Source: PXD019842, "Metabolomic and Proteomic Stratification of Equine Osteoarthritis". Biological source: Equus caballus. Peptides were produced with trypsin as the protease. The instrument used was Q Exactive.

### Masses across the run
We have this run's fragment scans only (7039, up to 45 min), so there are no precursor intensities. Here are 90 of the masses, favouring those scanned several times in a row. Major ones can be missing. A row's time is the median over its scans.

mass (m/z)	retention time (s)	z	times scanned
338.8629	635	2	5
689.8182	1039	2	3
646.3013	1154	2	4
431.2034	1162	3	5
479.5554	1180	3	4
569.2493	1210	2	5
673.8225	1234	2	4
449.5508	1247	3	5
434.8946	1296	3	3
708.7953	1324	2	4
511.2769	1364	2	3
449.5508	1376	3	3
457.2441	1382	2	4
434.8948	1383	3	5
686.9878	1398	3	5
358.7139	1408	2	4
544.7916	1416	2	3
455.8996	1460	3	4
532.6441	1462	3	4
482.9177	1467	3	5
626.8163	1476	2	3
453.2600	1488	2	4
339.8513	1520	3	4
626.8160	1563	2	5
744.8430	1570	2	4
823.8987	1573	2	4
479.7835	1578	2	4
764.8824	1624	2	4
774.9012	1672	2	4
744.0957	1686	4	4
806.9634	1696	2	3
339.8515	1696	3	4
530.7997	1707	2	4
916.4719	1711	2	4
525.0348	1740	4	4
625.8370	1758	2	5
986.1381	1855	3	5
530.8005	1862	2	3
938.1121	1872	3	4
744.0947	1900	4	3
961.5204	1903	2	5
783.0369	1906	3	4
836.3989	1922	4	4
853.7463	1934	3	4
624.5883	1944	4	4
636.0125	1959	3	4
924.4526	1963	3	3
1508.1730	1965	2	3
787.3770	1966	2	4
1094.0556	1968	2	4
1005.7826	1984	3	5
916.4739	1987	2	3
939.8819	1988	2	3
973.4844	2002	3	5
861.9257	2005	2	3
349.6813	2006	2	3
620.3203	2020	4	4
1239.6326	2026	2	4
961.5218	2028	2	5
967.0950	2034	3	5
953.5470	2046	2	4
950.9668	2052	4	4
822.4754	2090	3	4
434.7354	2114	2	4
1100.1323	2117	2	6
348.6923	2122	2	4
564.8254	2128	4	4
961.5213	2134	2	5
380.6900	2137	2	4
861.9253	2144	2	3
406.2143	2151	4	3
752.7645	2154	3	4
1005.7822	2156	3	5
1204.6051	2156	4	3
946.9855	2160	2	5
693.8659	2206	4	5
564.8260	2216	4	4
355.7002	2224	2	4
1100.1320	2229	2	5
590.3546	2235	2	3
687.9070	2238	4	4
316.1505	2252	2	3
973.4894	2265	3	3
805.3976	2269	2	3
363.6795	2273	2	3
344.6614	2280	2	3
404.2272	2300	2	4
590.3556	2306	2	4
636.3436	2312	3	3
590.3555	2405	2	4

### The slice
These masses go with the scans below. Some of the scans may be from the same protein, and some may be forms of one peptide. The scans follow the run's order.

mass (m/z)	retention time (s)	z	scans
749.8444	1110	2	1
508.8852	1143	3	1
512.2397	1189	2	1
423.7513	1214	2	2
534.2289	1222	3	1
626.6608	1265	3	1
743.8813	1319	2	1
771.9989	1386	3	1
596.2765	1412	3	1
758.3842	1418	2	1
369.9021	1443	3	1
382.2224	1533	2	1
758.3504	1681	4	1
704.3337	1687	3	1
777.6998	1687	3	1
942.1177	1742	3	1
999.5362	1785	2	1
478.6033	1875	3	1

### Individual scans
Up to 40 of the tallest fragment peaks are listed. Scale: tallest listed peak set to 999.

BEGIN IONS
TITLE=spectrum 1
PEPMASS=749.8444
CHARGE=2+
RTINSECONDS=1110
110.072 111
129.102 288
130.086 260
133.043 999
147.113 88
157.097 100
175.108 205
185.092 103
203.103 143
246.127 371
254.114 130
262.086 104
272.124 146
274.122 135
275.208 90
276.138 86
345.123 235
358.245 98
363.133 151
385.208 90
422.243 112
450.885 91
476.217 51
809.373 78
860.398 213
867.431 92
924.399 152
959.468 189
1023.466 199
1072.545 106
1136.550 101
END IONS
Annotated peaks:
mz,ion
133.043,Imm-C(cam)
129.102,y1-H2O+
130.086,y1-NH3+
345.123,b3-H2O+
860.398,y7-CH4SO+
175.108,a2+
1023.466,y8+
959.468,y8-CH4SO+
924.399,y7+
363.133,b3+
203.103,b2+
422.243,y3+
1072.545,y9-CH4SO+
185.092,b2-H2O+
1136.550,y9+
358.245,y3-CH4SO+
275.208,y2+
147.113,y1+
809.373,y6+
476.217,b4+
Top candidate: TTC(cam)LVDEEEM(ox)KK (0.99)
Source protein: Inter-alpha-trypsin inhibitor heavy chain H1 (ITIH1, A0A9L0S1S1)

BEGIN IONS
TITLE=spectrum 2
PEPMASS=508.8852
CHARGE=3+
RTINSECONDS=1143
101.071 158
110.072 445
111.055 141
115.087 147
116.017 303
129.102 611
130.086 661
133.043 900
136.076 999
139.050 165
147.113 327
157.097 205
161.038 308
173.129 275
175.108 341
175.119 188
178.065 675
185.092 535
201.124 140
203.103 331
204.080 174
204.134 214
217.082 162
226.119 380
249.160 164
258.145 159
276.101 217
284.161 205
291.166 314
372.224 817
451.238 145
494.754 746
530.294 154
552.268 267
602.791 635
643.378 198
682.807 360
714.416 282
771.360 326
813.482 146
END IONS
Annotated peaks:
mz,ion
133.043,a1+
494.754,y8++
602.791,y10++
682.807,y11++
771.360,y6-NH3+
161.038,y1-H2O+
552.268,y9++
276.101,y2+
451.238,y7++
Top candidate: C(cam)C(cam)TDSLAERRPC(cam) (0.99)
Source protein: Albumin (ALB, P35747)

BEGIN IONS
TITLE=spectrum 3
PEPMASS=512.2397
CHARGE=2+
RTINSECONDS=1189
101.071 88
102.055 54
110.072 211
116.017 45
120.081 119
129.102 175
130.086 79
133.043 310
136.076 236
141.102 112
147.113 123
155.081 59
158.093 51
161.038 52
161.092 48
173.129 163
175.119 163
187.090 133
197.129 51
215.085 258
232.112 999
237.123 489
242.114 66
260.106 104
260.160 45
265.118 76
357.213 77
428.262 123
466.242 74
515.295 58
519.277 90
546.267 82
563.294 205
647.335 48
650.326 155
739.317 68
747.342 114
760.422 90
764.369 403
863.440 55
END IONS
Annotated peaks:
mz,ion
232.112,a2+
764.369,y7+
133.043,a1+
563.294,y5+
175.119,y1+
650.326,y6+
120.081,Imm-F
747.342,y7-NH3+
260.106,b2+
546.267,y5-NH3+
466.242,y4+
242.114,internal-SPG
155.081,internal-PG
863.440,y8+
158.093,y1-NH3+
Top candidate: C(cam)VNSPGSFR (0.99)
Source protein: Fibulin-1 (FBLN1, A0A3Q2GXX5)

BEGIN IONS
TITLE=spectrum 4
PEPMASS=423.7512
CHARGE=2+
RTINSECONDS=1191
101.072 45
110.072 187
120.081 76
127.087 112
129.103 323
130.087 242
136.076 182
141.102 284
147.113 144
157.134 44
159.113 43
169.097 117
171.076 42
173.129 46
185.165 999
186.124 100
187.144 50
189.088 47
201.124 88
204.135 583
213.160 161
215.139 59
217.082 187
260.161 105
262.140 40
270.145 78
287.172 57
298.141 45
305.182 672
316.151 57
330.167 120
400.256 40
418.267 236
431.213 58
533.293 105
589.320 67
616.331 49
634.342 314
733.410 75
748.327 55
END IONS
Annotated peaks:
mz,ion
185.165,a2+
305.182,y3+
129.103,y1-H2O+
634.342,y6+
130.087,y1-NH3+
213.160,b2+
147.113,y1+
330.167,internal-TLD
533.293,y5+
201.124,internal-VT
733.410,y7+
215.139,internal-TL
287.172,y3-H2O+
187.144,internal-TL-CO
616.331,y6-H2O+
173.129,internal-VT-CO
Top candidate: LVTLDASK (0.98)
Source protein: Versican core protein (VCAN, A0A5F5PVK6)

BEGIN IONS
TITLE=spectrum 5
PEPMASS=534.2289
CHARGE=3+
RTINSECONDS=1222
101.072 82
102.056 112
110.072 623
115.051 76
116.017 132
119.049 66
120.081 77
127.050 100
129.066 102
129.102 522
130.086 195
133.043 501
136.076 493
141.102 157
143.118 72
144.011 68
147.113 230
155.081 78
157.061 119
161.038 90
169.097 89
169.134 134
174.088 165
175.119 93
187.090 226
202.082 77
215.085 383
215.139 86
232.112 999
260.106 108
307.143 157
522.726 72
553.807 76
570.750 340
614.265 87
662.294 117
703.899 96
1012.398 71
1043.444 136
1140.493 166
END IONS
Relative to scan 3, this peptide measures about 577.20 Da heavier. Recurring here: that scan's b2+. Moved by the same mass: scan 3's y4+ to 1043.444 (y8+ here), y5+ to 1140.493 (y9+ here).
Annotated peaks:
mz,ion
232.112,a2+
129.102,y1-H2O+
133.043,a1+
570.750,y9++
147.113,y1+
130.086,y1-NH3+
1140.493,y9+
174.088,internal-NS-CO
307.143,y2+
1043.444,y8+
102.056,Imm-E
260.106,b2+
614.265,y10++
155.081,internal-PG
202.082,internal-NS
120.081,Imm-F
Top candidate: C(cam)VNSPGSFRC(cam)EC(cam)K (0.99)
Source protein: Fibulin-1 (FBLN1, A0A3Q2GXX5)

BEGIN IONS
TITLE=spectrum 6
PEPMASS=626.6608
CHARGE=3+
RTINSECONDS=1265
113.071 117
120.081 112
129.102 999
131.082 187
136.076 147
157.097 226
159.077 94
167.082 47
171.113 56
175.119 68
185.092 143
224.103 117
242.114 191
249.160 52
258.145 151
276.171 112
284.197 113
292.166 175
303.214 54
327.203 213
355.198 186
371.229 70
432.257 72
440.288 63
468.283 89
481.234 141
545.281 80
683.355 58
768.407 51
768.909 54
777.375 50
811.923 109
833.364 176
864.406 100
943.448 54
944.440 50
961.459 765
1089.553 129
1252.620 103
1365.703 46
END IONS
Annotated peaks:
mz,ion
129.102,y1-H2O+
961.459,y8+
242.114,internal-PSG
131.082,a2+
355.198,internal-PSGI
258.145,internal-SGI
136.076,Imm-Y
481.234,y8++
1089.553,y9+
224.103,internal-PSG-H2O
284.197,internal-GIL
811.923,y14++
1252.620,y10+
864.406,y7+
159.077,b2+
468.283,internal-PSGIL
545.281,y9++
432.257,y3+
371.229,internal-SGIL
683.355,y11++
943.448,y8-H2O+
768.909,y13++ M+1
303.214,y2+
768.407,y13++
944.440,y8-NH3+
777.375,y6+
1365.703,y11+
Top candidate: GTPSGILYKPSSEEERK (0.99)
Source protein: CD5 molecule like (CD5L, A0A9L0TP99)

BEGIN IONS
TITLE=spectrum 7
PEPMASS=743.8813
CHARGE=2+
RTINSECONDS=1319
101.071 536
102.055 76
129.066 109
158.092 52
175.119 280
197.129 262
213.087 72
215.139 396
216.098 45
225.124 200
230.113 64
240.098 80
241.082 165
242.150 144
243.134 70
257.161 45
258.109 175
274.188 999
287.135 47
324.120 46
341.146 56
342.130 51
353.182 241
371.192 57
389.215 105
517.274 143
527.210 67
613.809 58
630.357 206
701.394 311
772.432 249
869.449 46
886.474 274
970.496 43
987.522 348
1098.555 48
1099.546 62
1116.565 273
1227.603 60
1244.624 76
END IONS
Annotated peaks:
mz,ion
274.188,y2+
101.071,Imm-Q
215.139,a2+
987.522,y9+
701.394,y6+
175.119,y1+
886.474,y8+
1116.565,y10+
772.432,y7+
353.182,b3-H2O+
630.357,y5+
225.124,b2-H2O+
258.109,internal-QE
242.150,internal-LQ
517.274,y4+
389.215,y3+
240.098,internal-QE-H2O
1244.624,y11+
102.055,a1+
243.134,b2+
230.113,internal-QE-CO
1099.546,y10-NH3+
1227.603,y11-NH3+
613.809,y11-H2O++
371.192,b3+
158.092,y1-NH3+
287.135,internal-TNA
869.449,y8-NH3+
257.161,y2-NH3+
216.098,internal-TN
Top candidate: ELQETNAALQDVR (0.99)
Source protein: Cartilage oligomeric matrix protein (COMP, F6U3D3)

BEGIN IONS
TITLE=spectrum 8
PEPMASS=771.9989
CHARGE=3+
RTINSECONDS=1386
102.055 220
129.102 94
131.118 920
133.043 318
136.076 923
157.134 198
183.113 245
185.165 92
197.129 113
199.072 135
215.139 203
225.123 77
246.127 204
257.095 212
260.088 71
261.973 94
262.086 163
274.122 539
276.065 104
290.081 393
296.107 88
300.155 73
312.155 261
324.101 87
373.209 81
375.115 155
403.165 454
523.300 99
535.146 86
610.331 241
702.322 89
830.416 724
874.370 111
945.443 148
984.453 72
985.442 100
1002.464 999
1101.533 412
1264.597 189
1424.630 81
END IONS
Annotated peaks:
mz,ion
1002.464,y9+
136.076,Imm-Y
830.416,y7+
274.122,b2+
403.165,b3+
1101.533,y10+
290.081,internal-C(cam)E
133.043,Imm-C(cam)
610.331,y5+
102.055,Imm-E
246.127,a2+
1264.597,y11+
262.086,internal-C(cam)E-CO
375.115,internal-GSDD
945.443,y8+
276.065,internal-DC(cam)
985.442,y9-NH3+
523.300,y4+
129.102,y1-H2O+
296.107,internal-C(cam)Y-CO
324.101,internal-C(cam)Y
1424.630,y12+
300.155,internal-EIG
984.453,y9-H2O+
260.088,internal-GSD
Top candidate: LC(cam)EIGSDDC(cam)YVGDGYSYRGK (0.99)
Source protein: Factor VII-activating protease (HABP2, A0A5F5PJC3)

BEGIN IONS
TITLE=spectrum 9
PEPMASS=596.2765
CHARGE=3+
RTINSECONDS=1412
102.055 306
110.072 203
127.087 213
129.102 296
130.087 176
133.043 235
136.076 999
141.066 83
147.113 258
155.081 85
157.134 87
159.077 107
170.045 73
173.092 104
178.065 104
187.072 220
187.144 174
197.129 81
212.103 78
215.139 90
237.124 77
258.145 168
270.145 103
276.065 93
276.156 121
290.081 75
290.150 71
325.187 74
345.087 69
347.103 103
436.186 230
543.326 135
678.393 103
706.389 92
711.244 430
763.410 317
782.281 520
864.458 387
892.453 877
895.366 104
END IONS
Annotated peaks:
mz,ion
136.076,Imm-Y
892.453,b8+
782.281,y6+
711.244,y5+
864.458,a8+
763.410,b7+
102.055,Imm-E
129.102,y1-H2O+
147.113,y1+
133.043,Imm-C(cam)
436.186,y3+
187.072,internal-GE
130.087,y1-NH3+
187.144,a2+
258.145,y2-H2O+
543.326,b5+
276.156,y2+
159.077,internal-GE-CO
895.366,y7+
173.092,internal-AT
347.103,internal-ADC(cam)
678.393,a6+
276.065,internal-DC(cam)
706.389,b6+
215.139,b2+
155.081,internal-AT-H2O
197.129,b2-H2O+
290.081,internal-C(cam)E
Top candidate: TLRATYGELADC(cam)C(cam)EK (0.99)
Source protein: Albumin (ALB, P35747)

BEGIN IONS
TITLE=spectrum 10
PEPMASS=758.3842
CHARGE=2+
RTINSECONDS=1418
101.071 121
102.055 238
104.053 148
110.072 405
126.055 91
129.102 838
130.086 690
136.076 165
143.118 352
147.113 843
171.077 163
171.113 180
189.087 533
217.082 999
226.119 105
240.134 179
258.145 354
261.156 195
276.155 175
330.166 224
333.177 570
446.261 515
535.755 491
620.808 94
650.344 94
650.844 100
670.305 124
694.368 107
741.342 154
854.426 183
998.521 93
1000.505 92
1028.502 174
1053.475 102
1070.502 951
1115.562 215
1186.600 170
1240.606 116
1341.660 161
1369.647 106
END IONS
Annotated peaks:
mz,ion
217.082,b2+
1070.502,b9+
147.113,y1+
129.102,y1-H2O+
130.086,y1-NH3+
333.177,y3+
189.087,a2+
446.261,y4+
535.755,b9++
110.072,Imm-H
258.145,y2-H2O+
143.118,internal-LG-CO
102.055,Imm-E
330.166,b3+
1115.562,y9+
171.113,internal-LG
276.155,y2+
1186.600,y10+
1341.660,a12+
1240.606,b11+
694.368,b6+
1369.647,b12+
1053.475,b9-NH3+
650.844,y11++ M+1
650.344,y11++
620.808,b11++
Top candidate: SEIAHRFNDLGEK (0.99)
Source protein: Albumin (ALB, P35747)

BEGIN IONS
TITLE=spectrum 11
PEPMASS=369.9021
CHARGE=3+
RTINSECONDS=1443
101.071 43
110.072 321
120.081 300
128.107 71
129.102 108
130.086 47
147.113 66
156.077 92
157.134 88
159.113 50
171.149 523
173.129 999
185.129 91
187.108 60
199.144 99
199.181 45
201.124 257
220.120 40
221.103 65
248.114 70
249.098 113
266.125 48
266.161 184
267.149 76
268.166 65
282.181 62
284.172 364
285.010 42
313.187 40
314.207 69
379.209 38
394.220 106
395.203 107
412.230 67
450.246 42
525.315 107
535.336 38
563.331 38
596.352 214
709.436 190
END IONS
Annotated peaks:
mz,ion
173.129,internal-SI-CO
171.149,a2+
284.172,y2+
110.072,Imm-H
201.124,internal-SI
596.352,y5+
709.436,y6+
266.161,y2-H2O+
129.102,y1-H2O+
395.203,y3-NH3+
525.315,y4+
394.220,y3-H2O+
199.144,b2+
185.129,internal-LA
157.134,internal-LA-CO
314.207,internal-SIL
412.230,y3+
147.113,y1+
268.166,b3-H2O+
187.108,internal-VS
159.113,internal-VS-CO
266.125,internal-QH
130.086,y1-NH3+
101.071,Imm-Q
450.246,internal-AIQH
313.187,internal-AIQ
379.209,internal-IQH
Top candidate: VVSILAIQHK (0.99)
Source protein: Immunoglobulin heavy constant mu (IGHM, A0A5F5PLA4)

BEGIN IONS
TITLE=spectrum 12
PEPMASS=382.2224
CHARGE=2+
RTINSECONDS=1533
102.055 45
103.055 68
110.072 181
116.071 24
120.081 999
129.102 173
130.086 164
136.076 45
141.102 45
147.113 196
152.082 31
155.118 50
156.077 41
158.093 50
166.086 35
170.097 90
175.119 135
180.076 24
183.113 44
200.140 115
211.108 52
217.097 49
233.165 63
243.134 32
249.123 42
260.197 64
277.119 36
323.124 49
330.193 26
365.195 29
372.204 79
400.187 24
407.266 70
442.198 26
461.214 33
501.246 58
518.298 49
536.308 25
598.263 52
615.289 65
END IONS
Annotated peaks:
mz,ion
120.081,Imm-F
147.113,y1+
129.102,y1-H2O+
130.086,y1-NH3+
407.266,y3+
260.197,y2+
Top candidate: AIGDFLK (0.20); else LGGEFLK (0.20); else DALGFLK (0.15); else another sequence or form (0.45)

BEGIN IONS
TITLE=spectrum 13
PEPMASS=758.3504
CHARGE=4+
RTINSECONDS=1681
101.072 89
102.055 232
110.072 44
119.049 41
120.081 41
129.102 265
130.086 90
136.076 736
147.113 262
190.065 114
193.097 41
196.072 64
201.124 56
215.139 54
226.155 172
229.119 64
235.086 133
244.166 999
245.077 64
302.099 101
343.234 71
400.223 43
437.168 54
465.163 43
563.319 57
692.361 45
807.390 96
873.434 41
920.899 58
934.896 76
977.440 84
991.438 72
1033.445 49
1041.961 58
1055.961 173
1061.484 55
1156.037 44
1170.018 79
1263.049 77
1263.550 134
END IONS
Annotated peaks:
mz,ion
244.166,y2+
136.076,Imm-Y
129.102,y1-H2O+
147.113,y1+
102.055,Imm-E
1055.961,b17++
226.155,y2-H2O+
1263.550,b21++ M+1
190.065,a1+
302.099,internal-DEG
807.390,y7+
130.086,y1-NH3+
1170.018,b19++
1263.049,b21++
934.896,b15++
991.438,b16++
343.234,y3+
229.119,internal-LD
245.077,internal-DE
563.319,y5+
201.124,internal-SL
692.361,y6+
465.163,internal-DEGY
120.081,Imm-F
Top candidate: (cam)-C(cam)C(cam)TDSLAERRPC(cam)FSALELDEGYVPK (0.25); else C(cam)C(cam)TDSLAE(cam)RRPC(cam)FSALELDEGYVPK (0.10); else C(cam)C(cam)TD(cam)SLAERRPC(cam)FSALELDEGYVPK (0.05); else another sequence or form (0.60)
Source protein: Albumin (ALB, P35747), if the peptide is right

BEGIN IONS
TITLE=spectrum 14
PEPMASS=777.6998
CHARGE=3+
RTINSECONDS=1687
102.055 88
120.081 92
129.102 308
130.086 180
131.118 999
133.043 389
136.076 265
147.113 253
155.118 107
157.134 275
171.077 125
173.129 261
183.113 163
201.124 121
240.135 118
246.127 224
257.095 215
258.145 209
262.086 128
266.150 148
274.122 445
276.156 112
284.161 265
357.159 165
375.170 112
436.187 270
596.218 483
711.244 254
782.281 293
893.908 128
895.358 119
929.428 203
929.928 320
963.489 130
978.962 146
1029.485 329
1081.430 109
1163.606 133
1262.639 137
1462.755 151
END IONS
Compared with scan 9, the neutral mass is about 544.27 Da heavier. Recurring here: that scan's y1+, y2+, y3+, y5+, y6+ and y7+.
Annotated peaks:
mz,ion
596.218,y4+
274.122,b2+
133.043,Imm-C(cam)
1029.485,y18++
929.928,y16++ M+1
129.102,y1-H2O+
782.281,y6+
436.187,y3+
136.076,Imm-Y
173.129,internal-TV-CO
711.244,y5+
147.113,y1+
246.127,a2+
258.145,y2-H2O+
929.428,y16++
130.086,y1-NH3+
357.159,b3-H2O+
183.113,internal-TV-H2O
978.962,y17++
262.086,internal-C(cam)T
893.908,y15++
201.124,internal-TV
895.358,y7+
276.156,y2+
375.170,b3+
1081.430,y9+
102.055,Imm-E
Top candidate: LC(cam)TVATLRATYGELADC(cam)C(cam)EK (0.99)
Source protein: Albumin (ALB, P35747)

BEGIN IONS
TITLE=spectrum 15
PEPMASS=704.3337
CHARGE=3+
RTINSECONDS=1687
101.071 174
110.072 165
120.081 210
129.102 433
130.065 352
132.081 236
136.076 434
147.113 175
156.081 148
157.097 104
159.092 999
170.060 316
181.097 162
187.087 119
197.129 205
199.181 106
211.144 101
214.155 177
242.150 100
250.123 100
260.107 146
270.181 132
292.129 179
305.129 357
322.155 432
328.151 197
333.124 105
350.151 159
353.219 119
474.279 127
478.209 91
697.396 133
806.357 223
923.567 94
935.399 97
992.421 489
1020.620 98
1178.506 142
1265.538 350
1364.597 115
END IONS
Annotated peaks:
mz,ion
159.092,Imm-W
992.421,y9+
136.076,Imm-Y
129.102,y1-H2O+
322.155,a2+
1265.538,y11+
806.357,y7+
292.129,internal-YQ
214.155,internal-QI-CO
147.113,y1+
101.071,Imm-Q
350.151,b2+
1178.506,y10+
270.181,internal-IGV
474.279,y4+
1364.597,y12+
157.097,internal-GV
242.150,internal-QI
935.399,y8+
478.209,b3+
Top candidate: WYQIGVVSWGEGC(cam)DRNGK (0.99)
Source protein: Prothrombin (F2, F7BFJ1)

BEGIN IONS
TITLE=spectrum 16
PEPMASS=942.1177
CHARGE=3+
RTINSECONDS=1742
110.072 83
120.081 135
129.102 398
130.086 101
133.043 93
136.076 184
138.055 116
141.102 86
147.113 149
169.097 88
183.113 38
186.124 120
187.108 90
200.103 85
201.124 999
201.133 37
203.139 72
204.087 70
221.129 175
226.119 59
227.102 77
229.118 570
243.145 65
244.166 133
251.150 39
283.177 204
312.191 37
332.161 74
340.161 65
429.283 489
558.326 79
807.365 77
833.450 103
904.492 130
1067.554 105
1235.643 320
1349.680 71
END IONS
Annotated peaks:
mz,ion
201.124,a2+
229.118,b2+
429.283,y4+
129.102,y1-H2O+
1235.643,y11+
283.177,internal-PGK
136.076,Imm-Y
147.113,y1+
120.081,Imm-F
904.492,y8+
186.124,internal-GK
1067.554,y9+
833.450,y7+
130.086,y1-NH3+
133.043,Imm-C(cam)
187.108,internal-VS
169.097,internal-PA
141.102,internal-PA-CO
558.326,y5+
227.102,internal-EP
332.161,internal-PAY
1349.680,y12+
Top candidate: DLLGGGVSVEDC(cam)C(cam)LNPAYAFQEPGKK (0.90)
Source protein: Complement factor properdin (CFP, F6SP74)

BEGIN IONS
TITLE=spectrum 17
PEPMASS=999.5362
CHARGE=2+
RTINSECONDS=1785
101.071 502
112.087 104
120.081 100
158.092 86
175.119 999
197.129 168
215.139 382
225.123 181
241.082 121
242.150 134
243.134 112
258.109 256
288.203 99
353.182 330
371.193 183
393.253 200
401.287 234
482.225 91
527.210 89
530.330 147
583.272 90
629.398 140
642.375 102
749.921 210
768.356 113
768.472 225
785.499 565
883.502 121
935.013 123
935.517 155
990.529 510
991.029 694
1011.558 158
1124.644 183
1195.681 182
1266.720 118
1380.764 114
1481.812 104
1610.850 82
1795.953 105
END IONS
Compared with scan 7, this peptide measures about 511.31 Da heavier. Shared peaks include scan 7's b2+, b3+ and y1+. Shifted by that mass: that scan's y2+ to 785.499 (y6+ here).
Annotated peaks:
mz,ion
175.119,y1+
991.029,precursor-NH3++
785.499,y6+
990.529,precursor-H2O++
101.071,Imm-Q
215.139,a2+
353.182,b3-H2O+
258.109,internal-QE
401.287,y3+
768.472,y6-NH3+
749.921,y13++
1124.644,y9-NH3+
371.193,b3+
1195.681,y10-NH3+
225.123,b2-H2O+
1011.558,y8-NH3+
935.517,y16++ M+1
530.330,y4+
242.150,internal-LQ
935.013,y16++
883.502,y7-NH3+
1266.720,y11-NH3+
1380.764,y12-NH3+
768.356,b7-H2O+
243.134,b2+
1481.812,y13-NH3+
112.087,Imm-R-NH3
642.375,y11++
288.203,y2+
482.225,b4-H2O+
583.272,b5-H2O+
158.092,y1-NH3+
1610.850,y14-NH3+
Top candidate: ELQETNAALQDVRELLR (0.99)
Source protein: Cartilage oligomeric matrix protein (COMP, F6U3D3)

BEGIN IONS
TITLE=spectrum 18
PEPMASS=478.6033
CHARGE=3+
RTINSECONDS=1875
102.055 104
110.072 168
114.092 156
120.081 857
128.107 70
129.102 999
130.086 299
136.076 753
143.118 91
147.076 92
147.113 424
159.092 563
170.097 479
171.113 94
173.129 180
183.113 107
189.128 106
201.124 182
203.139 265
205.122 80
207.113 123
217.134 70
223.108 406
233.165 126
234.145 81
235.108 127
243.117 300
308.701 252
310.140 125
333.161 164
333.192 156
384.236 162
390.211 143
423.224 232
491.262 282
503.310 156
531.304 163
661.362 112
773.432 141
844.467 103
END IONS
Annotated peaks:
mz,ion
129.102,y1-H2O+
120.081,Imm-F
159.092,Imm-W
147.113,y1+
130.086,y1-NH3+
491.262,y4+
531.304,b4+
384.236,b3+
333.192,y2+
503.310,a4+
390.211,y3+
773.432,b6+
661.362,y6+
102.055,Imm-E
844.467,b7+
Top candidate: INRFIEAVTGWK (0.99)
Source protein: Angiotensinogen (AGT, F6W4R2)

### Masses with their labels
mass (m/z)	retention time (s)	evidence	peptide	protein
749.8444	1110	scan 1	TTC(cam)LVDEEEM(ox)KK	ITIH1
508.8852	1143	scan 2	C(cam)C(cam)TDSLAERRPC(cam)	ALB
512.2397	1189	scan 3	C(cam)VNSPGSFR	FBLN1
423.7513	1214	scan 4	LVTLDASK	VCAN
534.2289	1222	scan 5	C(cam)VNSPGSFRC(cam)EC(cam)K	FBLN1
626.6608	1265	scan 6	GTPSGILYKPSSEEERK	CD5L
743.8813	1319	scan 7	ELQETNAALQDVR	COMP
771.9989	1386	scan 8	LC(cam)EIGSDDC(cam)YVGDGYSYRGK	HABP2
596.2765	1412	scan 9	TLRATYGELADC(cam)C(cam)EK	ALB
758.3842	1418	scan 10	SEIAHRFNDLGEK	ALB
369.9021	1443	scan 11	VVSILAIQHK	IGHM
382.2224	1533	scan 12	AIGDFLK (only a guess)	-
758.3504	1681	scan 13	(cam)-C(cam)C(cam)TDSLAERRPC(cam)FSALELDEGYVPK (only a guess)	ALB, if the peptide is right
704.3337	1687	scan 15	WYQIGVVSWGEGC(cam)DRNGK	Prothrombin (F7BFJ1)
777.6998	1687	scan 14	LC(cam)TVATLRATYGELADC(cam)C(cam)EK	ALB
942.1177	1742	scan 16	DLLGGGVSVEDC(cam)C(cam)LNPAYAFQEPGKK	CFP
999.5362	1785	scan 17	ELQETNAALQDVRELLR	COMP
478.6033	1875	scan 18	INRFIEAVTGWK	AGT

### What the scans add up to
- Scans 2, 9, 10 and 14: 4 peptides of Albumin (ALB, P35747). These scans cover residues 29-41, 98-117 and 499-510 of its 607 residues. Scan 13 may belong here too.
- Scans 3 and 5: 2 peptides of Fibulin-1 (FBLN1, A0A3Q2GXX5). These scans cover residues 375-387 of its 705 residues.
- Scans 7 and 17: 2 peptides of Cartilage oligomeric matrix protein (COMP, F6U3D3). These scans cover residues 42-58 of its 761 residues.